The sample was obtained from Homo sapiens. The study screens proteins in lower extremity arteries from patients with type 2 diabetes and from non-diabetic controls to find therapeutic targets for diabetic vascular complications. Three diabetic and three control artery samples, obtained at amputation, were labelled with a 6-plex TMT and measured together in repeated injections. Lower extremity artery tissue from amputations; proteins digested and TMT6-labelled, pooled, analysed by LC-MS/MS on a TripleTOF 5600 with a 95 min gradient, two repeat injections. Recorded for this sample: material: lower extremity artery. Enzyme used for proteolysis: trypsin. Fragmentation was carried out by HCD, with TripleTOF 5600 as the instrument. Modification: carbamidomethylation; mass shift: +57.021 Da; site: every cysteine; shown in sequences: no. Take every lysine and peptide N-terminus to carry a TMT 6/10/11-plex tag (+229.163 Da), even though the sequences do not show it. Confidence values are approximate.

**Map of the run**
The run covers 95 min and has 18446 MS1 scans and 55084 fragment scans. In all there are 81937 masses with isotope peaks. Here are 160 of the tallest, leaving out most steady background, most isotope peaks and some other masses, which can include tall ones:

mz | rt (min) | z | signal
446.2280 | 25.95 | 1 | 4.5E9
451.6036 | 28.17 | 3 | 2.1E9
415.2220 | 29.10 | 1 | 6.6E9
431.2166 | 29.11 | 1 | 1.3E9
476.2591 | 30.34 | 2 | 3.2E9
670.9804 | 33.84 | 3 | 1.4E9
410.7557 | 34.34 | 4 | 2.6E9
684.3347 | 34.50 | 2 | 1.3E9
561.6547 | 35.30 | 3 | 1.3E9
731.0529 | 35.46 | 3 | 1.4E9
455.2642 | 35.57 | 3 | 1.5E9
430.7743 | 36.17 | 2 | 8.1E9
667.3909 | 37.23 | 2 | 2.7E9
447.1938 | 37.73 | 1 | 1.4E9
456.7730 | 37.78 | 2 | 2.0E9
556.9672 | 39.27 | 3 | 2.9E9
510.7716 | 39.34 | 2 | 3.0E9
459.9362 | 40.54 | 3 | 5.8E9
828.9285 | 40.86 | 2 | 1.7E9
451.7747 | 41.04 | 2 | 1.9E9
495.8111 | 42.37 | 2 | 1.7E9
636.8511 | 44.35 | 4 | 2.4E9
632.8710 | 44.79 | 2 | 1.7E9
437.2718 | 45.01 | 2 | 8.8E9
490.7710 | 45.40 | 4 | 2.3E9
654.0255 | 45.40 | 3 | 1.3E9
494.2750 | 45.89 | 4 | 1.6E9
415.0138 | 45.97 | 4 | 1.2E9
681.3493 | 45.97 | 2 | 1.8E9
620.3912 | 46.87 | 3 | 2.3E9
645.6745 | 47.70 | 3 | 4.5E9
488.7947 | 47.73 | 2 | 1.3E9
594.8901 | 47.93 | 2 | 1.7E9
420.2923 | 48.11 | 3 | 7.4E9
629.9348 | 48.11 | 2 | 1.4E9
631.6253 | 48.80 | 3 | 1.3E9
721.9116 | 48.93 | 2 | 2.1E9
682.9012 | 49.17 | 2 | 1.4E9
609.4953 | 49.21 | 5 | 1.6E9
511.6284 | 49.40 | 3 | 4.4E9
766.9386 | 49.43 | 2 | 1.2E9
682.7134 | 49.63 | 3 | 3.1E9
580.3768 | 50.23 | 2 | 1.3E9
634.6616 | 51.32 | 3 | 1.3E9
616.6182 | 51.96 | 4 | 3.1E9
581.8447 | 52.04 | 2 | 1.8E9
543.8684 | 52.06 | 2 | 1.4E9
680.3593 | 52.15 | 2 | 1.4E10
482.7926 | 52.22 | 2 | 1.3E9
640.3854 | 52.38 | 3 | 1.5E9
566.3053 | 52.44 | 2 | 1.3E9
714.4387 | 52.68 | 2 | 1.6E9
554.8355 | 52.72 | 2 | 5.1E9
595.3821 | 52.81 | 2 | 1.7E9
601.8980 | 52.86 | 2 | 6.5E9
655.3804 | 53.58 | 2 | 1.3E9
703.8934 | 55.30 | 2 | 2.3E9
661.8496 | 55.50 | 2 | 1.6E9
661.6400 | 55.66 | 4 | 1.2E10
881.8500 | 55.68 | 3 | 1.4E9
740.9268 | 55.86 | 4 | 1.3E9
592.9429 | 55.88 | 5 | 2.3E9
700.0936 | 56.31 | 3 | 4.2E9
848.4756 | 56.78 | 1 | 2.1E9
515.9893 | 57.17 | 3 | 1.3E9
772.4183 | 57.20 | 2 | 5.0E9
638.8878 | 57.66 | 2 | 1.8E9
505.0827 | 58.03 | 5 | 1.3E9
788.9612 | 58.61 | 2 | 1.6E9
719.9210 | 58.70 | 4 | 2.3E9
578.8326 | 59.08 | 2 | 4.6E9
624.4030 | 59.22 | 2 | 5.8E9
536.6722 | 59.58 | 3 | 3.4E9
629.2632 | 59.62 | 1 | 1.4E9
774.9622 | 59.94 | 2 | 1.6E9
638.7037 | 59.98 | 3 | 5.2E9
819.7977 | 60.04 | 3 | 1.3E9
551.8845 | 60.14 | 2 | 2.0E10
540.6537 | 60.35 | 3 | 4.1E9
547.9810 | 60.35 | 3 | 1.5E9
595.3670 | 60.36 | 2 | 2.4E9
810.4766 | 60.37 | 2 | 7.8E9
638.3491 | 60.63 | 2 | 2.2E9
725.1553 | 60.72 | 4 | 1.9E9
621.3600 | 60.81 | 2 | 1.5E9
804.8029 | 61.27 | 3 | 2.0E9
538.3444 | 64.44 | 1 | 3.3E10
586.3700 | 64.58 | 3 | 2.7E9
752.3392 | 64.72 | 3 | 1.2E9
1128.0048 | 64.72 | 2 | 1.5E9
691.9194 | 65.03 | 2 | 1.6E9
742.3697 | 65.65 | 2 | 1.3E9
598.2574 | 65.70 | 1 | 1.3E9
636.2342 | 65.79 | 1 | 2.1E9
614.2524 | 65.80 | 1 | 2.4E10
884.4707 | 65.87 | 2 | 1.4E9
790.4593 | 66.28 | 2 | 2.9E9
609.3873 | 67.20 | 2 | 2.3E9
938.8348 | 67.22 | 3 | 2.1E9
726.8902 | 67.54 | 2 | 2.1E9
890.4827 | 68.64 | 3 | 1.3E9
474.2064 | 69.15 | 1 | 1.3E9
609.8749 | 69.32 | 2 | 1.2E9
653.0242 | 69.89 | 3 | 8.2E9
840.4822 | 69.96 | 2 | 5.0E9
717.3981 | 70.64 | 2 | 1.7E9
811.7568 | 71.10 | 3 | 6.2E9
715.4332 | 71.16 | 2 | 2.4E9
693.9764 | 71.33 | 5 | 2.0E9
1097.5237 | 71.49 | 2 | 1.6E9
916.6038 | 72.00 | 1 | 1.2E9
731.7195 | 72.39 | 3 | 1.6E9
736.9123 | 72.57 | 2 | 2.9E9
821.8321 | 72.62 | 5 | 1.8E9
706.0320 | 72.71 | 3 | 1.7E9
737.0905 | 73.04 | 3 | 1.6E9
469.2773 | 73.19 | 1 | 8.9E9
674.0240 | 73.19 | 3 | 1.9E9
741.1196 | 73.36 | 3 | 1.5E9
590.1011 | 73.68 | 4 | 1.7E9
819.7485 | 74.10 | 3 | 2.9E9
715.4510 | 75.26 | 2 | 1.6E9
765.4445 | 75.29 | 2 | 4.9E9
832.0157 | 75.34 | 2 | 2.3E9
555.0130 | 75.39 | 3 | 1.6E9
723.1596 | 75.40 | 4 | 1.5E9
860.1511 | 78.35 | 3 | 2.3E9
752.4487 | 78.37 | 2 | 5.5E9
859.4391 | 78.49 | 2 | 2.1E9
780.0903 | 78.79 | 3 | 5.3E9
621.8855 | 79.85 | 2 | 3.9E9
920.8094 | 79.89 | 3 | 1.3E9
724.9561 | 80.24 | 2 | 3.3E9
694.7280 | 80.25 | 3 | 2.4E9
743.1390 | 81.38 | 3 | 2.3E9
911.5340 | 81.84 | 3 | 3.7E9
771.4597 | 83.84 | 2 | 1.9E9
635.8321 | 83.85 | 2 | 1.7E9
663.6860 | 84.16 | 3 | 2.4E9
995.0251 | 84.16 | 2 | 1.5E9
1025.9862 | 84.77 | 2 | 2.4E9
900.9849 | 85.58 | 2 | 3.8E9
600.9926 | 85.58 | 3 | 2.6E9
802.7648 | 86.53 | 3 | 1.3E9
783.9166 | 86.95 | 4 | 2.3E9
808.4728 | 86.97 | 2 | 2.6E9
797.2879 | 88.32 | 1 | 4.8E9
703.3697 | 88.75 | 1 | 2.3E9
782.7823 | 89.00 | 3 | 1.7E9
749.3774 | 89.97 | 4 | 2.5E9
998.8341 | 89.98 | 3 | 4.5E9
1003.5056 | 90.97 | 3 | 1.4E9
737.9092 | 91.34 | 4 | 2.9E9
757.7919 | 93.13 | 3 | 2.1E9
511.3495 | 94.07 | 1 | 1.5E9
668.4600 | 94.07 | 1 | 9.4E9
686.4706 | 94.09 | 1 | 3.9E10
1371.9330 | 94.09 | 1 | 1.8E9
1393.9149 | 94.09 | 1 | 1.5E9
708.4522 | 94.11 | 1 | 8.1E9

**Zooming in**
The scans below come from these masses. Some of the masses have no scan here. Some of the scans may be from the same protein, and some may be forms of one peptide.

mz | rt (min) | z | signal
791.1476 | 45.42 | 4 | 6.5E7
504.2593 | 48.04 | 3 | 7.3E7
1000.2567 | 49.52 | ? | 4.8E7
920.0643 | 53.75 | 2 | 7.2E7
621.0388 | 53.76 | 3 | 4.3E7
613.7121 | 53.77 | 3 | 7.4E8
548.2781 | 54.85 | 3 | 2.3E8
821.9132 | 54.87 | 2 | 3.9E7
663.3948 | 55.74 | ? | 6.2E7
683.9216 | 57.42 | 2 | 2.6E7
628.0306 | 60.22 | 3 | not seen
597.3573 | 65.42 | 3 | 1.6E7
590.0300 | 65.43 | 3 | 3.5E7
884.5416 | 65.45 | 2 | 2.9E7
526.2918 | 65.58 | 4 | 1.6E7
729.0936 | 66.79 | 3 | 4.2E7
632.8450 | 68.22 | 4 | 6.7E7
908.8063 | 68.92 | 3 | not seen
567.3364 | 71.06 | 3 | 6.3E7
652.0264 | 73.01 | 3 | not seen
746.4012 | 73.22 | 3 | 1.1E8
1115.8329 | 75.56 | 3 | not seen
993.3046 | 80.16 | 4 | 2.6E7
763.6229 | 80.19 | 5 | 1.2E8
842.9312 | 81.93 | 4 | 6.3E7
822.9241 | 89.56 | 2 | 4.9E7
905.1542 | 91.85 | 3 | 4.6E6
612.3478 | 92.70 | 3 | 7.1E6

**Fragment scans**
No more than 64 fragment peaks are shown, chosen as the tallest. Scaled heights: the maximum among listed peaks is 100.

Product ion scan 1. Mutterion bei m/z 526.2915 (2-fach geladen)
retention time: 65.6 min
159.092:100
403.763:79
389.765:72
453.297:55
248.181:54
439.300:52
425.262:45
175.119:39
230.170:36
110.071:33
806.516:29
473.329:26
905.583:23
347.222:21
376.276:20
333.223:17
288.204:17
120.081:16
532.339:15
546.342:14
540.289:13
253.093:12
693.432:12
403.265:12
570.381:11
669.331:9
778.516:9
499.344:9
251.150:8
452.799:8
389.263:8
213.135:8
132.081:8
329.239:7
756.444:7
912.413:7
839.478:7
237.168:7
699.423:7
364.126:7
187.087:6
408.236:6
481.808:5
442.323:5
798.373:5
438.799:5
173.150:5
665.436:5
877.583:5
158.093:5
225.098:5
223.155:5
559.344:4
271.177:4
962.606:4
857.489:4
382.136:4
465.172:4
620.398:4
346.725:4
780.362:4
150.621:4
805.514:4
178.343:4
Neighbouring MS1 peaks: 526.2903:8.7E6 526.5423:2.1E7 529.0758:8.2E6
Proposed peptide: not identified

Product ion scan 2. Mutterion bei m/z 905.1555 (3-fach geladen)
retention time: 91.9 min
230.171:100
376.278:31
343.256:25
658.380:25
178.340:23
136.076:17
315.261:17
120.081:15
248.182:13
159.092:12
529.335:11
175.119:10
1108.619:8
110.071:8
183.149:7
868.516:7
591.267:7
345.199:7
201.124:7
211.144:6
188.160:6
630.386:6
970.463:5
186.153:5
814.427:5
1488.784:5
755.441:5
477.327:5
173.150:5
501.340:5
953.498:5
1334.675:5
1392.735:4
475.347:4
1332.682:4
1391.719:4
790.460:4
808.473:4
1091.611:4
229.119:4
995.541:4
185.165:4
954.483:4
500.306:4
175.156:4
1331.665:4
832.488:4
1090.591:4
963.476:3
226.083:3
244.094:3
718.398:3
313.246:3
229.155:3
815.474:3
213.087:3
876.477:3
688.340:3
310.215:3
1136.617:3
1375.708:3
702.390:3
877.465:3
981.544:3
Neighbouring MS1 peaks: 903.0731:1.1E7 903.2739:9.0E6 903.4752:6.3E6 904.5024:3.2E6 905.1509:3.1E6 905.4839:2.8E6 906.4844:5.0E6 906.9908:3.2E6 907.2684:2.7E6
Proposed peptide: LWEPLVEEPPADQWKWPI plus a sodium ion in place of a proton (+21.982 Da), site not determined
Certainty: toss-up, 40%
Not ruled out: n/a
Source protein: NADH dehydrogenase [ubiquinone] 1 alpha subcomplex subunit 5 (NDUFA5, Q16718), if the peptide is right
Peak assignments:
230.171:100 whole tag
376.278:31 unassigned
343.256:25 b1
658.380:25 b3
178.340:23 unassigned
136.076:17 unassigned
315.261:17 a1
120.081:15 unassigned
248.182:13 unassigned
159.092:12 imm. W
529.335:11 b2
175.119:10 unassigned
1108.619:8 unassigned
110.071:8 unassigned
183.149:7 unassigned
868.516:7 b5
591.267:7 unassigned
345.199:7 unassigned
201.124:7 unassigned
211.144:6 y2-H2O
188.160:6 unassigned
630.386:6 a3
970.463:5 unassigned
186.153:5 unassigned
814.427:5 unassigned
1488.784:5 y10
755.441:5 b4
477.327:5 unassigned
173.150:5 unassigned
501.340:5 a2
953.498:5 unassigned
1334.675:5 unassigned
1392.735:4 unassigned
475.347:4 unassigned
1332.682:4 unassigned
1391.719:4 y9
790.460:4 unassigned
808.473:4 unassigned
1091.611:4 unassigned
229.119:4 unassigned
995.541:4 unassigned
185.165:4 unassigned
954.483:4 unassigned
500.306:4 unassigned
175.156:4 unassigned
1331.665:4 unassigned
832.488:4 unassigned
1090.591:4 unassigned
963.476:3 unassigned
226.083:3 unassigned
244.094:3 unassigned
718.398:3 unassigned
313.246:3 unassigned
229.155:3 y2
815.474:3 unassigned
213.087:3 unassigned
876.477:3 unassigned
688.340:3 unassigned
310.215:3 internal-PLV
1136.617:3 unassigned
1375.708:3 unassigned
702.390:3 unassigned
877.465:3 unassigned
981.544:3 unassigned

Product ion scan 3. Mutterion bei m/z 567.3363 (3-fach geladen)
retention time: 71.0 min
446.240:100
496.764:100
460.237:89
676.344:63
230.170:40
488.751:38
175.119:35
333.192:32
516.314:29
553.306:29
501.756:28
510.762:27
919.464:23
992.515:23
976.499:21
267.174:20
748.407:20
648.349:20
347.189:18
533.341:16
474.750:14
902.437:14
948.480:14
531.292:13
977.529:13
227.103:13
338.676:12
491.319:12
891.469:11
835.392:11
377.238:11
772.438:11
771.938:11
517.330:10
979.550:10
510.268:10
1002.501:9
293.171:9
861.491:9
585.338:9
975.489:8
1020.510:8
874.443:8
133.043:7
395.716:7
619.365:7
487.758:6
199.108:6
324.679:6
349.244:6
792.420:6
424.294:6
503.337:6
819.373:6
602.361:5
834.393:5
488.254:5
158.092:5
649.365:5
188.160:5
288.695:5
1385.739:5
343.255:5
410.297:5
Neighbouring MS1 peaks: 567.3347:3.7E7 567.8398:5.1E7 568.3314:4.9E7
Proposed peptide: FKLWYTLDR
Certainty: very likely, 90%
Not ruled out: n/a
Source protein: NADH-cytochrome b5 reductase 3 (CYB5R3, P00387)
Peak assignments:
446.240:100 unassigned
496.764:100 unassigned
460.237:89 unassigned
676.344:63 unassigned
230.170:40 whole tag
488.751:38 unassigned
175.119:35 y1
333.192:32 unassigned
516.314:29 unassigned
553.306:29 unassigned
501.756:28 unassigned
510.762:27 unassigned
919.464:23 unassigned
992.515:23 unassigned
976.499:21 unassigned
267.174:20 unassigned
748.407:20 unassigned
648.349:20 unassigned
347.189:18 unassigned
533.341:16 unassigned
474.750:14 y7-H2O 2+
902.437:14 unassigned
948.480:14 y7-H2O
531.292:13 unassigned
977.529:13 unassigned
227.103:13 unassigned
338.676:12 unassigned
491.319:12 unassigned
891.469:11 unassigned
835.392:11 unassigned
377.238:11 b1
772.438:11 unassigned
771.938:11 unassigned
517.330:10 b4 2+
979.550:10 unassigned
510.268:10 unassigned
1002.501:9 unassigned
293.171:9 unassigned
861.491:9 unassigned
585.338:9 unassigned
975.489:8 unassigned
1020.510:8 unassigned
874.443:8 unassigned
133.043:7 unassigned
395.716:7 unassigned
619.365:7 unassigned
487.758:6 unassigned
199.108:6 unassigned
324.679:6 unassigned
349.244:6 a1
792.420:6 unassigned
424.294:6 b3 2+
503.337:6 unassigned
819.373:6 unassigned
602.361:5 unassigned
834.393:5 unassigned
488.254:5 unassigned
158.092:5 y1-NH3
649.365:5 unassigned
188.160:5 unassigned
288.695:5 unassigned
1385.739:5 unassigned
343.255:5 unassigned
410.297:5 unassigned
Likely interfering peptide: LFEELVR [z=2] - y4 516.314, b3 619.365, b4 748.407, y6 792.420, b5 861.491

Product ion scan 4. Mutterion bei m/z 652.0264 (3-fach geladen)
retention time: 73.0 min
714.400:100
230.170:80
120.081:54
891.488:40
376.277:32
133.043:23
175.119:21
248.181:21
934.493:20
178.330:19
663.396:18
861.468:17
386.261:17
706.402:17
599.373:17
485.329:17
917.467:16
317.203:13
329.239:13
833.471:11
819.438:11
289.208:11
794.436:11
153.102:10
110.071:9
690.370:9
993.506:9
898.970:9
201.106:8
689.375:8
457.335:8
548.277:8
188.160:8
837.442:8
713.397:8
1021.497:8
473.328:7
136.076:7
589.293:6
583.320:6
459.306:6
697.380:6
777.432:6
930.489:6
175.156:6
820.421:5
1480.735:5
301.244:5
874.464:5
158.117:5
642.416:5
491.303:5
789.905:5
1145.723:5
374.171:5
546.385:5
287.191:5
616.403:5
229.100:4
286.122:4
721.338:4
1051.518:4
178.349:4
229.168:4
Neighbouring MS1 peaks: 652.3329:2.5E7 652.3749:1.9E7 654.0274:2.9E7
Proposed peptide: unidentified

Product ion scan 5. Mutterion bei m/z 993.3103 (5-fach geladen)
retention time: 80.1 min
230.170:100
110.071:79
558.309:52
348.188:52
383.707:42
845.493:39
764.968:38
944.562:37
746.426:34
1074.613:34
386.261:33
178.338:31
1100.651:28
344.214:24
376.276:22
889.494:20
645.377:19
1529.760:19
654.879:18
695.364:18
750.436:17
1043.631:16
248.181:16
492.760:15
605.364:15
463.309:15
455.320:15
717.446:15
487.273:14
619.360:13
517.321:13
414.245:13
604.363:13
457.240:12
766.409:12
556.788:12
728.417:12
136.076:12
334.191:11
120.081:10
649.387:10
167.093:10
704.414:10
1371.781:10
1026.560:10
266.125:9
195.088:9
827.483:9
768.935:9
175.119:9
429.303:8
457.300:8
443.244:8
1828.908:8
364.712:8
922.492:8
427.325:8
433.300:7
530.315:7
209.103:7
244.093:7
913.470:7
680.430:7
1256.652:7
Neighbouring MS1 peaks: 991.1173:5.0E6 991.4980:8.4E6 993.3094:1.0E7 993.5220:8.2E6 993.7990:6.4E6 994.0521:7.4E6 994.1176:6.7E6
Proposed peptide: EGAAHAFAQYNLDQFTPVKIEGYEDQVLITEHGDLGNGK
Certainty: very likely, 90%
Not ruled out: n/a
Source protein: F-actin-capping protein subunit alpha-2 (CAPZA2, P47755)
Peak assignments:
230.170:100 whole tag
110.071:79 imm. H
558.309:52 b4
348.188:52 b5 2+
383.707:42 b6 2+
845.493:39 unassigned
764.968:38 unassigned
944.562:37 unassigned
746.426:34 unassigned
1074.613:34 unassigned
386.261:33 unassigned
178.338:31 unassigned
1100.651:28 unassigned
344.214:24 unassigned
376.276:22 y1
889.494:20 y7
645.377:19 unassigned
1529.760:19 b38 3+
654.879:18 unassigned
695.364:18 b5
750.436:17 unassigned
1043.631:16 unassigned
248.181:16 unassigned
492.760:15 b8 2+
605.364:15 unassigned
463.309:15 unassigned
455.320:15 unassigned
717.446:15 y5
487.273:14 b3
619.360:13 unassigned
517.321:13 unassigned
414.245:13 unassigned
604.363:13 y4
457.240:12 b7 2+
766.409:12 b6
556.788:12 b9 2+
728.417:12 unassigned
136.076:12 imm. Y
334.191:11 unassigned
120.081:10 imm. F
649.387:10 unassigned
167.093:10 unassigned
704.414:10 unassigned
1371.781:10 unassigned
1026.560:10 y8
266.125:9 unassigned
195.088:9 unassigned
827.483:9 unassigned
768.935:9 unassigned
175.119:9 unassigned
429.303:8 unassigned
457.300:8 unassigned
443.244:8 unassigned
1828.908:8 unassigned
364.712:8 unassigned
922.492:8 unassigned
427.325:8 unassigned
433.300:7 y2
530.315:7 y3-NH3
209.103:7 unassigned
244.093:7 unassigned
913.470:7 b7
680.430:7 unassigned
1256.652:7 y10
Likely interfering peptide: TSVQTVVVGHAVEFECLALGDPKPQVTWSK [z=4] - y2 463.309, b3 517.321, b4 645.377, y3 649.387, b5 746.426, y4 750.436, b6 845.493, b7 944.562, b8 1043.631, y7 1074.613, b9 1100.651

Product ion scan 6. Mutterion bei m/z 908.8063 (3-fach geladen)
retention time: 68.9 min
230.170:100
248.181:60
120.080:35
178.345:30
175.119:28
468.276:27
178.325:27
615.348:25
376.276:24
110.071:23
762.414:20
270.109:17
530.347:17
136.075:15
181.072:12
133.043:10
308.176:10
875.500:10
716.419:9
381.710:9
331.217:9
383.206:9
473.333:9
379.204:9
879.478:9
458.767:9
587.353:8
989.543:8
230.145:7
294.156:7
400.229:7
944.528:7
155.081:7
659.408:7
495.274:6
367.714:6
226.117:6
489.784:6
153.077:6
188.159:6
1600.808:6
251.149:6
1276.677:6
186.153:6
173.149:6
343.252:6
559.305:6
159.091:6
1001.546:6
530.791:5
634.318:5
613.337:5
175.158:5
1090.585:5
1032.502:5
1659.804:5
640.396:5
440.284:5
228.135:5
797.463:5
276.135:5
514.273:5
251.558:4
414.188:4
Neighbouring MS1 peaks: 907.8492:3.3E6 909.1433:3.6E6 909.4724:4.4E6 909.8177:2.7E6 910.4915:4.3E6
Proposed peptide: THFFLNAGNLCNLNYGEGPK
Certainty: near certain, 99%
Not ruled out: n/a
Source protein: Sorting and assembly machinery component 50 homolog (SAMM50, Q9Y512)
Peak assignments:
230.170:100 whole tag
248.181:60 unassigned
120.080:35 imm. F
178.345:30 unassigned
175.119:28 unassigned
468.276:27 b2
178.325:27 unassigned
615.348:25 b3
376.276:24 y1
110.071:23 imm. H
762.414:20 b4
270.109:17 unassigned
530.347:17 y3
136.075:15 imm. Y
181.072:12 unassigned
133.043:10 imm. C(cam)
308.176:10 b3 2+
875.500:10 b5
716.419:9 y5
381.710:9 b4 2+
331.217:9 b1
383.206:9 unassigned
473.333:9 y2
379.204:9 unassigned
879.478:9 y6
458.767:9 unassigned
587.353:8 a3
989.543:8 b6
230.145:7 unassigned
294.156:7 unassigned
400.229:7 unassigned
944.528:7 unassigned
155.081:7 unassigned
659.408:7 unassigned
495.274:6 b6 2+
367.714:6 unassigned
226.117:6 unassigned
489.784:6 unassigned
153.077:6 unassigned
188.159:6 unassigned
1600.808:6 b12-H2O
251.149:6 unassigned
1276.677:6 unassigned
186.153:6 unassigned
173.149:6 unassigned
343.252:6 unassigned
559.305:6 b8 2+
159.091:6 unassigned
1001.546:6 unassigned
530.791:5 b7 2+
634.318:5 unassigned
613.337:5 unassigned
175.158:5 unassigned
1090.585:5 unassigned
1032.502:5 unassigned
1659.804:5 unassigned
640.396:5 unassigned
440.284:5 a2
228.135:5 unassigned
797.463:5 unassigned
276.135:5 unassigned
514.273:5 unassigned
251.558:4 unassigned
414.188:4 unassigned

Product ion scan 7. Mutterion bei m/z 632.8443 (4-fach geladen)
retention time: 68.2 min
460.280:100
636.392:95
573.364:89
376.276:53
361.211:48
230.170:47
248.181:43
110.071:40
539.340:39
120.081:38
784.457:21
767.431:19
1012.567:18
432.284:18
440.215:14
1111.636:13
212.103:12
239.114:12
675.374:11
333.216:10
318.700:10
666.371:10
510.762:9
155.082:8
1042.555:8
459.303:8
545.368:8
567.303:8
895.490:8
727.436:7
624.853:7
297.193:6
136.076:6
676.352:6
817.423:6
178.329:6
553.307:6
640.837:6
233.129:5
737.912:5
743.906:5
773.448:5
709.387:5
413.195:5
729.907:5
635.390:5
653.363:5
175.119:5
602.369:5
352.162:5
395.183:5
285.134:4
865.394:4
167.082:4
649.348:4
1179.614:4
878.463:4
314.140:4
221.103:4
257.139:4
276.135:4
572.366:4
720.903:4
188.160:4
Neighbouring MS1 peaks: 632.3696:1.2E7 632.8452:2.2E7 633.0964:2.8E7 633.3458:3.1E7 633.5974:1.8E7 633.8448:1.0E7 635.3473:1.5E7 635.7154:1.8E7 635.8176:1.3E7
Proposed peptide: MVIPGGIDVHTHFQMPYK
Certainty: near certain, 99%
Not ruled out: n/a
Source protein: Dihydropyrimidinase-related protein 3 (DPYSL3, Q14195)
Peak assignments:
460.280:100 b2
636.392:95 y3
573.364:89 b3
376.276:53 y1
361.211:48 b1
230.170:47 whole tag
248.181:43 unassigned
110.071:40 imm. H
539.340:39 y2
120.081:38 imm. F
784.457:21 b6
767.431:19 y4
1012.567:18 b8
432.284:18 a2
440.215:14 internal-PGGID
1111.636:13 b9
212.103:12 internal-PGG
239.114:12 internal-HT
675.374:11 b11 2+
333.216:10 a1
318.700:10 y3 2+
666.371:10 b11-H2O 2+
510.762:9 unassigned
155.082:8 internal-PG
1042.555:8 y6
459.303:8 unassigned
545.368:8 a3
567.303:8 unassigned
895.490:8 y5
727.436:7 b5
624.853:7 b10 2+
297.193:6 unassigned
136.076:6 imm. Y
676.352:6 unassigned
817.423:6 unassigned
178.329:6 unassigned
553.307:6 unassigned
640.837:6 y8 2+
233.129:5 unassigned
737.912:5 unassigned
743.906:5 b12 2+
773.448:5 unassigned
709.387:5 unassigned
413.195:5 internal-HFQ
729.907:5 unassigned
635.390:5 unassigned
653.363:5 unassigned
175.119:5 unassigned
602.369:5 unassigned
352.162:5 internal-DVH
395.183:5 unassigned
285.134:4 internal-HF
865.394:4 unassigned
167.082:4 unassigned
649.348:4 unassigned
1179.614:4 y7
878.463:4 y5-NH3
314.140:4 unassigned
221.103:4 internal-HT-H2O
257.139:4 internal-HF-CO
276.135:4 internal-FQ
572.366:4 unassigned
720.903:4 unassigned
188.160:4 unassigned

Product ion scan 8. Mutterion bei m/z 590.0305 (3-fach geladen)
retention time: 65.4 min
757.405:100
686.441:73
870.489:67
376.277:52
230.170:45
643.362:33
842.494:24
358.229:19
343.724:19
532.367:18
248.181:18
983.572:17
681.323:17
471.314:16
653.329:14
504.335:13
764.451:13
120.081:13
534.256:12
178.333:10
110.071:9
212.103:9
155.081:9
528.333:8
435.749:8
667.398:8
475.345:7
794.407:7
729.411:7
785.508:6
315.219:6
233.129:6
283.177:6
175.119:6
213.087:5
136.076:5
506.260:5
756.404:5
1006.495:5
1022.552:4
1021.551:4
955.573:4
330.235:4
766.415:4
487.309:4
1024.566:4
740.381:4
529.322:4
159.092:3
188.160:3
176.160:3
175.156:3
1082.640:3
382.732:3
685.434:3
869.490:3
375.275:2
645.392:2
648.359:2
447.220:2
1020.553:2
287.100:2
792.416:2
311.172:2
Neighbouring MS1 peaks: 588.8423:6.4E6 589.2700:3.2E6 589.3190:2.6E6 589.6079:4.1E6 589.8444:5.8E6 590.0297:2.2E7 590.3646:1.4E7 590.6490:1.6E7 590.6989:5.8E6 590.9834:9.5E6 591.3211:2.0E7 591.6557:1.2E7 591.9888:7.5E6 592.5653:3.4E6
Proposed peptide: QIGDNLIVPGGVK
Certainty: near certain, 99%
Not ruled out: n/a
Source protein: Dihydropyrimidinase-related protein 3 (DPYSL3, Q14195)
Peak assignments:
757.405:100 b5
686.441:73 y5
870.489:67 b6
376.277:52 y1
230.170:45 whole tag
643.362:33 b4
842.494:24 a6
358.229:19 b1
343.724:19 y5 2+
532.367:18 y3
248.181:18 unassigned
983.572:17 b7
681.323:17 unassigned
471.314:16 b2
653.329:14 unassigned
504.335:13 unassigned
764.451:13 unassigned
120.081:13 unassigned
534.256:12 unassigned
178.333:10 unassigned
110.071:9 unassigned
212.103:9 internal-PGG
155.081:9 internal-PG
528.333:8 b3
435.749:8 unassigned
667.398:8 unassigned
475.345:7 y2
794.407:7 unassigned
729.411:7 a5
785.508:6 y6
315.219:6 unassigned
233.129:6 unassigned
283.177:6 unassigned
175.119:6 unassigned
213.087:5 unassigned
136.076:5 unassigned
506.260:5 unassigned
756.404:5 unassigned
1006.495:5 unassigned
1022.552:4 unassigned
1021.551:4 unassigned
955.573:4 a7
330.235:4 a1
766.415:4 unassigned
487.309:4 unassigned
1024.566:4 unassigned
740.381:4 b5-NH3
529.322:4 unassigned
159.092:3 unassigned
188.160:3 unassigned
176.160:3 unassigned
175.156:3 unassigned
1082.640:3 b8
382.732:3 unassigned
685.434:3 unassigned
869.490:3 unassigned
375.275:2 unassigned
645.392:2 unassigned
648.359:2 unassigned
447.220:2 unassigned
1020.553:2 unassigned
287.100:2 internal-GDN
792.416:2 unassigned
311.172:2 internal-VPGG

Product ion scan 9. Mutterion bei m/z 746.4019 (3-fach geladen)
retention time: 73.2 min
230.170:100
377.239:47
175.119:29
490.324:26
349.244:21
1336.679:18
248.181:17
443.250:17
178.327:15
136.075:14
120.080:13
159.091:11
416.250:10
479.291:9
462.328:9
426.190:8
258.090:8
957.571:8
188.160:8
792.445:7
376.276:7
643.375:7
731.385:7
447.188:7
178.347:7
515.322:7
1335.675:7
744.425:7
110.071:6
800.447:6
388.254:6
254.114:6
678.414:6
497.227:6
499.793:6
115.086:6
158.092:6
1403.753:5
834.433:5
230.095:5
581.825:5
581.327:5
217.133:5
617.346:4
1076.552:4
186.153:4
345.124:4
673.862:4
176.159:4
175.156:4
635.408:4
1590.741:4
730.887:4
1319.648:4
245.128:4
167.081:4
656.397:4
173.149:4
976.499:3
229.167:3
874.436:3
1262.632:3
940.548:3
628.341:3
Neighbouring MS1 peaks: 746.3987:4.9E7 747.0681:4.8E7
Proposed peptide: FIPCSPFSDYVYKR
Certainty: very likely, 90%
Not ruled out: n/a
Source protein: Dihydropyrimidinase-related protein 3 (DPYSL3, Q14195)
Peak assignments:
230.170:100 whole tag
377.239:47 b1
175.119:29 y1
490.324:26 b2
349.244:21 a1
1336.679:18 unassigned
248.181:17 unassigned
443.250:17 unassigned
178.327:15 unassigned
136.075:14 imm. Y
120.080:13 imm. F
159.091:11 unassigned
416.250:10 unassigned
479.291:9 y5 2+
462.328:9 a2
426.190:8 unassigned
258.090:8 unassigned
957.571:8 y5
188.160:8 unassigned
792.445:7 unassigned
376.276:7 unassigned
643.375:7 unassigned
731.385:7 unassigned
447.188:7 internal-PFSD
178.347:7 unassigned
515.322:7 unassigned
1335.675:7 unassigned
744.425:7 unassigned
110.071:6 unassigned
800.447:6 unassigned
388.254:6 unassigned
254.114:6 unassigned
678.414:6 y3-NH3
497.227:6 unassigned
499.793:6 unassigned
115.086:6 unassigned
158.092:6 y1-NH3
1403.753:5 y9
834.433:5 b5
230.095:5 unassigned
581.825:5 unassigned
581.327:5 unassigned
217.133:5 unassigned
617.346:4 unassigned
1076.552:4 unassigned
186.153:4 unassigned
345.124:4 internal-PCS
673.862:4 unassigned
176.159:4 unassigned
175.156:4 unassigned
635.408:4 unassigned
1590.741:4 unassigned
730.887:4 unassigned
1319.648:4 unassigned
245.128:4 unassigned
167.081:4 unassigned
656.397:4 unassigned
173.149:4 unassigned
976.499:3 unassigned
229.167:3 unassigned
874.436:3 y12 2+
1262.632:3 unassigned
940.548:3 y5-NH3
628.341:3 unassigned

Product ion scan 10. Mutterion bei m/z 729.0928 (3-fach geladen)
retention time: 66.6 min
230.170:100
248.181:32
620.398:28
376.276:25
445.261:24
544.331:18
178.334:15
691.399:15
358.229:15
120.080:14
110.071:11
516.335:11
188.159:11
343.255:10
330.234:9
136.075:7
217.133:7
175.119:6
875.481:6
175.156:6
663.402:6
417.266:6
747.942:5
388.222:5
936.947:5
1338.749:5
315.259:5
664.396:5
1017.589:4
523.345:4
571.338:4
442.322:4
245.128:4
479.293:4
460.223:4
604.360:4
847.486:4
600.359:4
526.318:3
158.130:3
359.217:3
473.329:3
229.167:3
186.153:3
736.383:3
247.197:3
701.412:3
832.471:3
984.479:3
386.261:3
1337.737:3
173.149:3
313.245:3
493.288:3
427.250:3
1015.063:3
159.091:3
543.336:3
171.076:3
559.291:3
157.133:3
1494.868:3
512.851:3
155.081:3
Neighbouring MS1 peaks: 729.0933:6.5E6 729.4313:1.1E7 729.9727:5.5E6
Proposed peptide: QSVFPFESGKPFK
Certainty: near certain, 99%
Not ruled out: n/a
Source protein: Galectin-3 (LGALS3, P17931)
Peak assignments:
230.170:100 whole tag
248.181:32 unassigned
620.398:28 y3
376.276:25 y1
445.261:24 b2
544.331:18 b3
178.334:15 unassigned
691.399:15 b4
358.229:15 b1
120.080:14 imm. F
110.071:11 unassigned
516.335:11 a3
188.159:11 unassigned
343.255:10 unassigned
330.234:9 a1
136.075:7 unassigned
217.133:7 unassigned
175.119:6 unassigned
875.481:6 internal-PFESGK
175.156:6 unassigned
663.402:6 a4
417.266:6 a2
747.942:5 y9 2+
388.222:5 unassigned
936.947:5 unassigned
1338.749:5 unassigned
315.259:5 unassigned
664.396:5 unassigned
1017.589:4 unassigned
523.345:4 y2
571.338:4 unassigned
442.322:4 unassigned
245.128:4 unassigned
479.293:4 unassigned
460.223:4 unassigned
604.360:4 unassigned
847.486:4 unassigned
600.359:4 unassigned
526.318:3 b3-H2O
158.130:3 unassigned
359.217:3 unassigned
473.329:3 unassigned
229.167:3 unassigned
186.153:3 unassigned
736.383:3 unassigned
247.197:3 unassigned
701.412:3 unassigned
832.471:3 unassigned
984.479:3 unassigned
386.261:3 unassigned
1337.737:3 unassigned
173.149:3 unassigned
313.245:3 unassigned
493.288:3 unassigned
427.250:3 b2-H2O
1015.063:3 unassigned
159.091:3 unassigned
543.336:3 unassigned
171.076:3 unassigned
559.291:3 unassigned
157.133:3 unassigned
1494.868:3 y9
512.851:3 unassigned
155.081:3 unassigned

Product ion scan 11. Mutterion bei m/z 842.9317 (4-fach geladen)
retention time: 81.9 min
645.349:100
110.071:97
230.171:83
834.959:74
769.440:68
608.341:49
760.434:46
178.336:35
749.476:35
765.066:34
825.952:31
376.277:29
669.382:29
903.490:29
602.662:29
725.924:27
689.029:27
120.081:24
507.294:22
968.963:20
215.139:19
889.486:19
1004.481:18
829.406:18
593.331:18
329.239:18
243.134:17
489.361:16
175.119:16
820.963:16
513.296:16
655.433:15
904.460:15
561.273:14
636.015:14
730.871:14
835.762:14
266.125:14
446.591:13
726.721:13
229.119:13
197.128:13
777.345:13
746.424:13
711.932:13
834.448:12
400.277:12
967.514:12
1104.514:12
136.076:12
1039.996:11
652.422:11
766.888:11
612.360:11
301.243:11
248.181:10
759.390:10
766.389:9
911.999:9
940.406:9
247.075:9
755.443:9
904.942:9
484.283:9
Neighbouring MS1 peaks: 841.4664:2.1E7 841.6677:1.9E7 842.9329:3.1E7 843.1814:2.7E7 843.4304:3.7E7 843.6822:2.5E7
Proposed peptide: SEDSEYYKAFEEAAEHFQPYIK
Certainty: near certain, 99%
Not ruled out: n/a
Source protein: Calsequestrin-2 (CASQ2, O14958)
Peak assignments:
645.349:100 unassigned
110.071:97 imm. H
230.171:83 whole tag
834.959:74 unassigned
769.440:68 unassigned
608.341:49 unassigned
760.434:46 unassigned
178.336:35 unassigned
749.476:35 y4
765.066:34 unassigned
825.952:31 unassigned
376.277:29 y1
669.382:29 unassigned
903.490:29 unassigned
602.662:29 unassigned
725.924:27 unassigned
689.029:27 unassigned
120.081:24 imm. F
507.294:22 unassigned
968.963:20 b12 2+
215.139:19 unassigned
889.486:19 unassigned
1004.481:18 b13 2+
829.406:18 unassigned
593.331:18 unassigned
329.239:18 unassigned
243.134:17 unassigned
489.361:16 y2
175.119:16 unassigned
820.963:16 unassigned
513.296:16 unassigned
655.433:15 unassigned
904.460:15 b11 2+
561.273:14 b3
636.015:14 unassigned
730.871:14 b8 2+
835.762:14 unassigned
266.125:14 unassigned
446.591:13 unassigned
726.721:13 unassigned
229.119:13 unassigned
197.128:13 unassigned
777.345:13 b5
746.424:13 unassigned
711.932:13 unassigned
834.448:12 unassigned
400.277:12 unassigned
967.514:12 unassigned
1104.514:12 b15 2+
136.076:12 imm. Y
1039.996:11 b14 2+
652.422:11 y3
766.888:11 b9 2+ isotope
612.360:11 unassigned
301.243:11 unassigned
248.181:10 unassigned
759.390:10 unassigned
766.389:9 b9 2+
911.999:9 unassigned
940.406:9 b6
247.075:9 unassigned
755.443:9 unassigned
904.942:9 unassigned
484.283:9 unassigned

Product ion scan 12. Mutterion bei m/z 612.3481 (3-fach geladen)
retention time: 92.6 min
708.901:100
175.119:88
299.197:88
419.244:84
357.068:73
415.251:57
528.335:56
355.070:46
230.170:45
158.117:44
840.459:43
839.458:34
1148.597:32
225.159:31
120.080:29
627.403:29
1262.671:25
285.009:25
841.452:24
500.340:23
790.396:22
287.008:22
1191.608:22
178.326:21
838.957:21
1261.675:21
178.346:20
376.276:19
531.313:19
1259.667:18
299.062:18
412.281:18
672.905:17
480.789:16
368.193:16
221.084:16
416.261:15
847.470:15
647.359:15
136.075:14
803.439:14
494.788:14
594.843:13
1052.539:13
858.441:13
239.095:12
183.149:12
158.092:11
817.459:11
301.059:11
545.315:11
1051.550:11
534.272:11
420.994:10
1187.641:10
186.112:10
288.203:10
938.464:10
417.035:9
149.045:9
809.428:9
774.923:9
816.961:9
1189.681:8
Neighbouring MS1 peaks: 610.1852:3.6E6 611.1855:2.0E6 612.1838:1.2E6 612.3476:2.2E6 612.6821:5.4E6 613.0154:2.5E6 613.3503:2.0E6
Proposed peptide: GQLVPLETVLDMLR + a sodium ion in place of a proton (+21.982 Da) (site open)
Certainty: very likely, 90%
Not ruled out: n/a
Source protein: Adenylate kinase isoenzyme 1 (AK1, P00568)
Peak assignments:
708.901:100 unassigned
175.119:88 y1
299.197:88 unassigned
419.244:84 y3
357.068:73 unassigned
415.251:57 b2
528.335:56 b3
355.070:46 unassigned
230.170:45 whole tag
158.117:44 unassigned
840.459:43 unassigned
839.458:34 unassigned
1148.597:32 unassigned
225.159:31 unassigned
120.080:29 unassigned
627.403:29 b4
1262.671:25 unassigned
285.009:25 unassigned
841.452:24 unassigned
500.340:23 a3
790.396:22 unassigned
287.008:22 unassigned
1191.608:22 y10-NH3
178.326:21 unassigned
838.957:21 unassigned
1261.675:21 unassigned
178.346:20 unassigned
376.276:19 unassigned
531.313:19 unassigned
1259.667:18 unassigned
299.062:18 unassigned
412.281:18 unassigned
672.905:17 unassigned
480.789:16 unassigned
368.193:16 unassigned
221.084:16 unassigned
416.261:15 unassigned
847.470:15 y7
647.359:15 y5
136.075:14 unassigned
803.439:14 unassigned
494.788:14 unassigned
594.843:13 unassigned
1052.539:13 unassigned
858.441:13 unassigned
239.095:12 unassigned
183.149:12 unassigned
158.092:11 y1-NH3
817.459:11 unassigned
301.059:11 unassigned
545.315:11 unassigned
1051.550:11 unassigned
534.272:11 y4
420.994:10 unassigned
1187.641:10 unassigned
186.112:10 unassigned
288.203:10 y2
938.464:10 unassigned
417.035:9 unassigned
149.045:9 unassigned
809.428:9 unassigned
774.923:9 y13 2+
816.961:9 unassigned
1189.681:8 unassigned

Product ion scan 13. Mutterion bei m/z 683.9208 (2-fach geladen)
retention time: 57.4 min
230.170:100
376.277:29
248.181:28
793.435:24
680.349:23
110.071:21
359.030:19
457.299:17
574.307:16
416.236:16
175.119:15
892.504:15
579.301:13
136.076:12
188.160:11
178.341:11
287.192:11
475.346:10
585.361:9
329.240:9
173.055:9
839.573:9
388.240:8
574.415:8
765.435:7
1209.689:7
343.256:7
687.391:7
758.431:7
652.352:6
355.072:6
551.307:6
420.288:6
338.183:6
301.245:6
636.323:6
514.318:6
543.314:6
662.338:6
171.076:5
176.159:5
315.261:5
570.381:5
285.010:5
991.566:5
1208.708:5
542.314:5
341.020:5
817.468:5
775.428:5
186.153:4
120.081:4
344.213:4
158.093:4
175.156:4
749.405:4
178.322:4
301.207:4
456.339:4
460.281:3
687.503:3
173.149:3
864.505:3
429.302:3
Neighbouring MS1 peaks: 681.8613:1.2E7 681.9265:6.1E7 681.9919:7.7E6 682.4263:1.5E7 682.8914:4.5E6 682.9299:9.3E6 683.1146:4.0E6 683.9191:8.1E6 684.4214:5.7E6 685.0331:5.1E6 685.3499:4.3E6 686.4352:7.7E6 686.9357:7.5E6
Proposed peptide: GEYTLVVK
Certainty: near certain, 99%
Not ruled out: n/a
Source protein: Filamin-A (FLNA, P21333)
Peak assignments:
230.170:100 whole tag
376.277:29 y1
248.181:28 unassigned
793.435:24 b5
680.349:23 b4
110.071:21 unassigned
359.030:19 unassigned
457.299:17 unassigned
574.307:16 unassigned
416.236:16 b2
175.119:15 unassigned
892.504:15 b6
579.301:13 b3
136.076:12 imm. Y
188.160:11 unassigned
178.341:11 unassigned
287.192:11 b1
475.346:10 y2
585.361:9 unassigned
329.240:9 unassigned
173.055:9 unassigned
839.573:9 unassigned
388.240:8 a2
574.415:8 y3
765.435:7 a5
1209.689:7 unassigned
343.256:7 unassigned
687.391:7 unassigned
758.431:7 unassigned
652.352:6 a4
355.072:6 unassigned
551.307:6 a3
420.288:6 unassigned
338.183:6 unassigned
301.245:6 unassigned
636.323:6 unassigned
514.318:6 unassigned
543.314:6 unassigned
662.338:6 b4-H2O
171.076:5 unassigned
176.159:5 unassigned
315.261:5 unassigned
570.381:5 unassigned
285.010:5 unassigned
991.566:5 b7
1208.708:5 unassigned
542.314:5 unassigned
341.020:5 unassigned
817.468:5 unassigned
775.428:5 b5-H2O
186.153:4 unassigned
120.081:4 unassigned
344.213:4 unassigned
158.093:4 unassigned
175.156:4 unassigned
749.405:4 unassigned
178.322:4 unassigned
301.207:4 unassigned
456.339:4 unassigned
460.281:3 unassigned
687.503:3 y4
173.149:3 unassigned
864.505:3 a6
429.302:3 unassigned

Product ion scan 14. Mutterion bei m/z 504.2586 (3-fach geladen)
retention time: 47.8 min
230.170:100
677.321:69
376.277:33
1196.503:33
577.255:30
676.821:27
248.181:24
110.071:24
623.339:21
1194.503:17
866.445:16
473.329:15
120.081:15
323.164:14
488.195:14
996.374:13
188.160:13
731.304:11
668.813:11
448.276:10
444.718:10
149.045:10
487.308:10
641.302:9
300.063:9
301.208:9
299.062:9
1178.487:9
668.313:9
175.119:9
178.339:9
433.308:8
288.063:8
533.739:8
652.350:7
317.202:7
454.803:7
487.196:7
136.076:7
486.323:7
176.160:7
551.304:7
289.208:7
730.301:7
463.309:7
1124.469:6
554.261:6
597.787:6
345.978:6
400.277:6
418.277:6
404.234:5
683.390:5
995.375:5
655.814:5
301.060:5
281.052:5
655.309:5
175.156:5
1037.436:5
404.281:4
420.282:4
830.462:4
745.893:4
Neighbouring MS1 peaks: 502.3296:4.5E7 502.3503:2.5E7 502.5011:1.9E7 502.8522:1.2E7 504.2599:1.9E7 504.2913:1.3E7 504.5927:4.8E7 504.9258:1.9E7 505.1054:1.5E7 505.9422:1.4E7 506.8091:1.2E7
Proposed peptide: SSFTVDCSK with a sodium ion in place of a proton (+21.982 Da); the site is not settled
Certainty: toss-up, 40%
Not ruled out: n/a
Source protein: Filamin-A (FLNA, P21333), if the peptide is right
Peak assignments:
230.170:100 whole tag
677.321:69 unassigned
376.277:33 y1
1196.503:33 unassigned
577.255:30 unassigned
676.821:27 unassigned
248.181:24 unassigned
110.071:24 unassigned
623.339:21 y3
1194.503:17 unassigned
866.445:16 unassigned
473.329:15 unassigned
120.081:15 imm. F
323.164:14 unassigned
488.195:14 unassigned
996.374:13 unassigned
188.160:13 unassigned
731.304:11 unassigned
668.813:11 unassigned
448.276:10 unassigned
444.718:10 unassigned
149.045:10 unassigned
487.308:10 unassigned
641.302:9 unassigned
300.063:9 unassigned
301.208:9 unassigned
299.062:9 unassigned
1178.487:9 unassigned
668.313:9 unassigned
175.119:9 unassigned
178.339:9 unassigned
433.308:8 unassigned
288.063:8 unassigned
533.739:8 unassigned
652.350:7 b4
317.202:7 b1
454.803:7 unassigned
487.196:7 unassigned
136.076:7 unassigned
486.323:7 unassigned
176.160:7 unassigned
551.304:7 b3
289.208:7 a1
730.301:7 unassigned
463.309:7 y2
1124.469:6 unassigned
554.261:6 unassigned
597.787:6 y8 2+
345.978:6 unassigned
400.277:6 unassigned
418.277:6 unassigned
404.234:5 b2
683.390:5 unassigned
995.375:5 unassigned
655.814:5 unassigned
301.060:5 unassigned
281.052:5 unassigned
655.309:5 unassigned
175.156:5 unassigned
1037.436:5 unassigned
404.281:4 unassigned
420.282:4 unassigned
830.462:4 unassigned
745.893:4 unassigned

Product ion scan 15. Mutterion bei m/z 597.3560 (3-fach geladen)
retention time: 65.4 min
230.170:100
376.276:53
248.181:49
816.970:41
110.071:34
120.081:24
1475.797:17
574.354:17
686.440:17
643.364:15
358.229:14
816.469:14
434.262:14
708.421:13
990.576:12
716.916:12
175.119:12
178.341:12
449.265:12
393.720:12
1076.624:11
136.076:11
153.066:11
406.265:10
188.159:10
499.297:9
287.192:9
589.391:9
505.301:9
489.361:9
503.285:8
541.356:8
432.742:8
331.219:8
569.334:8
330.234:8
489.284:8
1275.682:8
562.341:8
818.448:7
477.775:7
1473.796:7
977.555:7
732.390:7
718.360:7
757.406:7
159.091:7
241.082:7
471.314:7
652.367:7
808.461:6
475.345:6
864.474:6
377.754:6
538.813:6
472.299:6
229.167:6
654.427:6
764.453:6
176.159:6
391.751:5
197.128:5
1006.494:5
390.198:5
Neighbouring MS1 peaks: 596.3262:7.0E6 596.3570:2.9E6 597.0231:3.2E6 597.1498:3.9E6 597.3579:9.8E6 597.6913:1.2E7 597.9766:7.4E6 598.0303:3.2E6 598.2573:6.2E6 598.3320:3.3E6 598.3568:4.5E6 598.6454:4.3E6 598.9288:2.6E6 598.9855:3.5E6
Proposed peptide: unassigned

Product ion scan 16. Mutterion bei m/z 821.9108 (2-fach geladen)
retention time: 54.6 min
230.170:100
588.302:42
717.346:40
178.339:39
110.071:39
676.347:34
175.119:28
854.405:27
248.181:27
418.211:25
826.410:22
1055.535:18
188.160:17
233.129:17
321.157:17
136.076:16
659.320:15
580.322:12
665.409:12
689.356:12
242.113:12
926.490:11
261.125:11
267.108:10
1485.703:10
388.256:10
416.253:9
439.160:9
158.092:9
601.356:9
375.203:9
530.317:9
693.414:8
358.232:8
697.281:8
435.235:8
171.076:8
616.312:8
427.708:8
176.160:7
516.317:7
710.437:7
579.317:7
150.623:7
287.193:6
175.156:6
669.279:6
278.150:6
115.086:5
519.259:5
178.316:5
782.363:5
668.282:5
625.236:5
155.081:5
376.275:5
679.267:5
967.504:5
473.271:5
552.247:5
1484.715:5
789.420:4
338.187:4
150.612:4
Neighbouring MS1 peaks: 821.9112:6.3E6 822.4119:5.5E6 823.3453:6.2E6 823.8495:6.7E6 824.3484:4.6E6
Proposed peptide: WGDEHIPGSPYR
Certainty: near certain, 99%
Not ruled out: n/a
Source protein: Filamin-A (FLNA, P21333)
Peak assignments:
230.170:100 whole tag
588.302:42 b3
717.346:40 b4
178.339:39 unassigned
110.071:39 imm. H
676.347:34 y6
175.119:28 y1
854.405:27 b5
248.181:27 unassigned
418.211:25 y3-NH3
826.410:22 a5
1055.535:18 y9
188.160:17 unassigned
233.129:17 internal-PY-CO
321.157:17 y2-NH3
136.076:16 imm. Y
659.320:15 y6-NH3
580.322:12 unassigned
665.409:12 unassigned
689.356:12 unassigned
242.113:12 internal-PGS
926.490:11 y8
261.125:11 internal-PY
267.108:10 internal-EH
1485.703:10 unassigned
388.256:10 a1
416.253:9 b1
439.160:9 internal-GDEH
158.092:9 y1-NH3
601.356:9 unassigned
375.203:9 unassigned
530.317:9 unassigned
693.414:8 unassigned
358.232:8 unassigned
697.281:8 unassigned
435.235:8 y3
171.076:8 unassigned
616.312:8 unassigned
427.708:8 unassigned
176.160:7 unassigned
516.317:7 unassigned
710.437:7 unassigned
579.317:7 unassigned
150.623:7 unassigned
287.193:6 unassigned
175.156:6 unassigned
669.279:6 unassigned
278.150:6 unassigned
115.086:5 unassigned
519.259:5 y9-H2O 2+
178.316:5 unassigned
782.363:5 unassigned
668.282:5 unassigned
625.236:5 unassigned
155.081:5 internal-PG
376.275:5 unassigned
679.267:5 unassigned
967.504:5 unassigned
473.271:5 b2
552.247:5 unassigned
1484.715:5 unassigned
789.420:4 y7
338.187:4 y2
150.612:4 unassigned

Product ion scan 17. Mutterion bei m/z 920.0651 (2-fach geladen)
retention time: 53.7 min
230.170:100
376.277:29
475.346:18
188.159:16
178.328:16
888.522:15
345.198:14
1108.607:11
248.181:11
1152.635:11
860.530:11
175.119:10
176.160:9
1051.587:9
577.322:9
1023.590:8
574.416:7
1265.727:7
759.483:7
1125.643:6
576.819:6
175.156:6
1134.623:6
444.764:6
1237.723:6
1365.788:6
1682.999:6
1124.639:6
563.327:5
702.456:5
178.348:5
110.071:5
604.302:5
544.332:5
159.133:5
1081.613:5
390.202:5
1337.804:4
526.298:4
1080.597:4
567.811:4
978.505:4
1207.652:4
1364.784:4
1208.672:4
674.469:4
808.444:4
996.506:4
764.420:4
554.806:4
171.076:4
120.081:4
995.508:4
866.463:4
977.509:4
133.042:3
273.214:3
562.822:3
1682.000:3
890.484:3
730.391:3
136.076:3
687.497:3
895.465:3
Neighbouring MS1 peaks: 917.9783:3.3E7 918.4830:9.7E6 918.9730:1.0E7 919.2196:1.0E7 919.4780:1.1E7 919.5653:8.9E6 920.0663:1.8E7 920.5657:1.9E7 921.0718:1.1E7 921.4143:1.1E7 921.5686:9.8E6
Against scan 13, this peptide measures about 472.29 Da heavier. Shared peaks include that scan's y1, y2, y3 and y4. Shifted by that mass: that scan's b1 to 759.483 (b3 here), b2 to 888.522 (b4 here), b3 to 1051.587 (b5 here), b4 to 1152.635 (b6 here), b5 to 1265.727 (b7 here).
Proposed peptide: DKGEYTLVVK
Certainty: near certain, 99%
Not ruled out: n/a
Source protein: Filamin-A (FLNA, P21333)
Peak assignments:
230.170:100 whole tag
376.277:29 y1
475.346:18 y2
188.159:16 unassigned
178.328:16 unassigned
888.522:15 b4
345.198:14 b1
1108.607:11 unassigned
248.181:11 unassigned
1152.635:11 b6
860.530:11 a4
175.119:10 unassigned
176.160:9 unassigned
1051.587:9 b5
577.322:9 b6 2+ isotope
1023.590:8 a5
574.416:7 y3
1265.727:7 b7
759.483:7 b3
1125.643:6 a6 isotope
576.819:6 b6 2+
175.156:6 unassigned
1134.623:6 b6-H2O
444.764:6 unassigned
1237.723:6 a7
1365.788:6 b8 isotope
1682.999:6 unassigned
1124.639:6 a6
563.327:5 unassigned
702.456:5 b2
178.348:5 unassigned
110.071:5 unassigned
604.302:5 unassigned
544.332:5 internal-KGE
159.133:5 unassigned
1081.613:5 unassigned
390.202:5 unassigned
1337.804:4 unassigned
526.298:4 b5 2+
1080.597:4 unassigned
567.811:4 b6-H2O 2+
978.505:4 unassigned
1207.652:4 unassigned
1364.784:4 b8
1208.672:4 unassigned
674.469:4 a2
808.444:4 unassigned
996.506:4 unassigned
764.420:4 unassigned
554.806:4 unassigned
171.076:4 unassigned
120.081:4 unassigned
995.508:4 unassigned
866.463:4 unassigned
977.509:4 unassigned
133.042:3 unassigned
273.214:3 unassigned
562.822:3 unassigned
1682.000:3 unassigned
890.484:3 unassigned
730.391:3 unassigned
136.076:3 imm. Y
687.497:3 y4
895.465:3 unassigned

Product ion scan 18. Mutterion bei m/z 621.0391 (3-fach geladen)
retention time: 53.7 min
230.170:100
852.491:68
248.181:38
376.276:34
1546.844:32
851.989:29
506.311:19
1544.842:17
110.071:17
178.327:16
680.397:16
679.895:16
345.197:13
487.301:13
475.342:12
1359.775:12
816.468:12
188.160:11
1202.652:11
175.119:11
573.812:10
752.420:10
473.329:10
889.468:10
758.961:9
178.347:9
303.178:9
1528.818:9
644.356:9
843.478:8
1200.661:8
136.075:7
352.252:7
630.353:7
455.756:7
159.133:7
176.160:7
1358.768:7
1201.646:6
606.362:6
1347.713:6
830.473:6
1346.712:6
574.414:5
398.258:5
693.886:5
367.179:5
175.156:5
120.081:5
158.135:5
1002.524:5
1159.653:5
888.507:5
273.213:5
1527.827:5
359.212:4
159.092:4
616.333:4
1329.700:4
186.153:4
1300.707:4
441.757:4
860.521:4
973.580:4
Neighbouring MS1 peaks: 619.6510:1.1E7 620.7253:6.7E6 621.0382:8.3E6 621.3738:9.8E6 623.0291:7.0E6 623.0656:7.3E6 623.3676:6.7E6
Proposed peptide: none found

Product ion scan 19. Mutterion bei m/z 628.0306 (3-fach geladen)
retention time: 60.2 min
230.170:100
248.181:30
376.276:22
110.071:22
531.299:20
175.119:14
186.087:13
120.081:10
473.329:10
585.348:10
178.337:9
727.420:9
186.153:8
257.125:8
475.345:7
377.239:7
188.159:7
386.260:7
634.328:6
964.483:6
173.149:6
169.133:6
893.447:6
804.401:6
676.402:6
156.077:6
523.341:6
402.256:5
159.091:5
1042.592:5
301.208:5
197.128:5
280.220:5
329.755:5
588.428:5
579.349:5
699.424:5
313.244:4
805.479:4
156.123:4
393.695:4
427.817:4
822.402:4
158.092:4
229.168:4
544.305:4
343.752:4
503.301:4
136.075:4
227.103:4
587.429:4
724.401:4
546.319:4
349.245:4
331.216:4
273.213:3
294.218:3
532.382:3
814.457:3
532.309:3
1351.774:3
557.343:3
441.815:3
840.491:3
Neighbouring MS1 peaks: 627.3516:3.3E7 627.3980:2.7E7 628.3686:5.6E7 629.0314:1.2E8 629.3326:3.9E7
Proposed peptide: ATEPVIAFYEKR
Certainty: near certain, 99%
Not ruled out: n/a
Source protein: Adenylate kinase isoenzyme 1 (AK1, P00568)
Peak assignments:
230.170:100 whole tag
248.181:30 unassigned
376.276:22 unassigned
110.071:22 unassigned
531.299:20 b3
175.119:14 y1
186.087:13 unassigned
120.081:10 imm. F
473.329:10 unassigned
585.348:10 unassigned
178.337:9 unassigned
727.420:9 b5
186.153:8 unassigned
257.125:8 unassigned
475.345:7 unassigned
377.239:7 unassigned
188.159:7 unassigned
386.260:7 unassigned
634.328:6 unassigned
964.483:6 unassigned
173.149:6 unassigned
169.133:6 unassigned
893.447:6 unassigned
804.401:6 unassigned
676.402:6 y9 2+
156.077:6 unassigned
523.341:6 unassigned
402.256:5 b2
159.091:5 unassigned
1042.592:5 y6
301.208:5 b1
197.128:5 unassigned
280.220:5 unassigned
329.755:5 unassigned
588.428:5 unassigned
579.349:5 unassigned
699.424:5 a5
313.244:4 unassigned
805.479:4 unassigned
156.123:4 unassigned
393.695:4 unassigned
427.817:4 unassigned
822.402:4 unassigned
158.092:4 y1-NH3
229.168:4 unassigned
544.305:4 unassigned
343.752:4 unassigned
503.301:4 a3
136.075:4 imm. Y
227.103:4 unassigned
587.429:4 unassigned
724.401:4 unassigned
546.319:4 unassigned
349.245:4 unassigned
331.216:4 y3 2+
273.213:3 a1
294.218:3 unassigned
532.382:3 y2
814.457:3 unassigned
532.309:3 unassigned
1351.774:3 unassigned
557.343:3 unassigned
441.815:3 unassigned
840.491:3 unassigned
Likely interfering peptide: STSESTAALGCLVK [z=3] - y1 376.276, y2 475.345, y3 588.428, b4 634.328, y5 805.479, b6 822.402, b7 893.447, b8 964.483

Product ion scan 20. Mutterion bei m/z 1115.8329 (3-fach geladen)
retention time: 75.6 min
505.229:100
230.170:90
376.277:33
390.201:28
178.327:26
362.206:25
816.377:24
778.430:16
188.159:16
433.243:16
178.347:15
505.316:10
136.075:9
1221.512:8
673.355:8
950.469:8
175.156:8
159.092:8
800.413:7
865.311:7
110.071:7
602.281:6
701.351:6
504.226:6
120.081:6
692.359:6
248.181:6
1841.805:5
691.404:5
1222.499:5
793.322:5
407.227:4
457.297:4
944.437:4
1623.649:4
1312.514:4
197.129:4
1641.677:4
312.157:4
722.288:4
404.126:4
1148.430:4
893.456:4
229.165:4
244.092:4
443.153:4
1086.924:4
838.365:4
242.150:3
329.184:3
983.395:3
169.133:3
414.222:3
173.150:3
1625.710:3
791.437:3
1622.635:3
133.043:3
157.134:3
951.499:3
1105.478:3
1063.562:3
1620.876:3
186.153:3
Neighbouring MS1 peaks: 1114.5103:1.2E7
Proposed peptide: unassigned

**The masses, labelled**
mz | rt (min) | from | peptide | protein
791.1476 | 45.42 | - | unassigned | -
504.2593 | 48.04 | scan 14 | SSFTVDCSK plus a sodium ion in place of a proton (+21.982 Da), site not determined (only a guess) | FLNA, if the peptide is right
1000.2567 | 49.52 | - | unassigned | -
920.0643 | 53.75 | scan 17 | DKGEYTLVVK | FLNA
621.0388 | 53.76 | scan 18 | unassigned | -
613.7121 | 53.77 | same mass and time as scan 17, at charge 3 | DKGEYTLVVK | FLNA
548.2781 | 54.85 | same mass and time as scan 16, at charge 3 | WGDEHIPGSPYR | FLNA
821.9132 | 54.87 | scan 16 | WGDEHIPGSPYR | FLNA
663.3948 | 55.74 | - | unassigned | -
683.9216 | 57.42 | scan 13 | GEYTLVVK | FLNA
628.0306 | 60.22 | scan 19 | ATEPVIAFYEKR | AK1
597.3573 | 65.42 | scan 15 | unassigned | -
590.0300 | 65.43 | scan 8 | QIGDNLIVPGGVK | DPYSL3
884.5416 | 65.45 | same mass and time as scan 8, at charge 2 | QIGDNLIVPGGVK | DPYSL3
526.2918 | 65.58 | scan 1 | unassigned | -
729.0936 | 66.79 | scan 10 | QSVFPFESGKPFK | LGALS3
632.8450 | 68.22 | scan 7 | MVIPGGIDVHTHFQMPYK | DPYSL3
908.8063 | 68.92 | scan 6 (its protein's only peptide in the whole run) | THFFLNAGNLCNLNYGEGPK | SAMM50 (rests on one peptide)
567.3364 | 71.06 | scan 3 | FKLWYTLDR | CYB5R3
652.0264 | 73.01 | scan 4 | unassigned | -
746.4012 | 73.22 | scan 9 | FIPCSPFSDYVYKR | DPYSL3
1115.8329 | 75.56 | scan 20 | unassigned | -
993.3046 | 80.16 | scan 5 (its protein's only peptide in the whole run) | EGAAHAFAQYNLDQFTPVKIEGYEDQVLITEHGDLGNGK | CAPZA2 (rests on one peptide)
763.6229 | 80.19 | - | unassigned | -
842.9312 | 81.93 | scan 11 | SEDSEYYKAFEEAAEHFQPYIK | CASQ2
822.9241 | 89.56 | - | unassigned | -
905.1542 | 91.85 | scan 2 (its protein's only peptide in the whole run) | LWEPLVEEPPADQWKWPI and a sodium ion in place of a proton (+21.982 Da), position not fixed by the fragments (only a guess) | NDUFA5, if the peptide is right (rests on one peptide)
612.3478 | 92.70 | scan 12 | GQLVPLETVLDMLR with a sodium ion in place of a proton (+21.982 Da) (unlocalised) | AK1

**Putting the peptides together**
- Scans 7, 8 and 9: 3 peptides of Dihydropyrimidinase-related protein 3 (DPYSL3, Q14195). These scans cover residues 44-56, 64-81 and 468-481 of its 570 residues.
- Scans 12 and 19: 2 peptides of Adenylate kinase isoenzyme 1 (AK1, P00568). These scans cover residues 64-77 and 156-167 of its 194 residues.
- Scans 13, 16 and 17: 3 peptides of Filamin-A (FLNA, P21333). These scans cover residues 2622-2643 of its 2647 residues. Scan 14 may belong here too.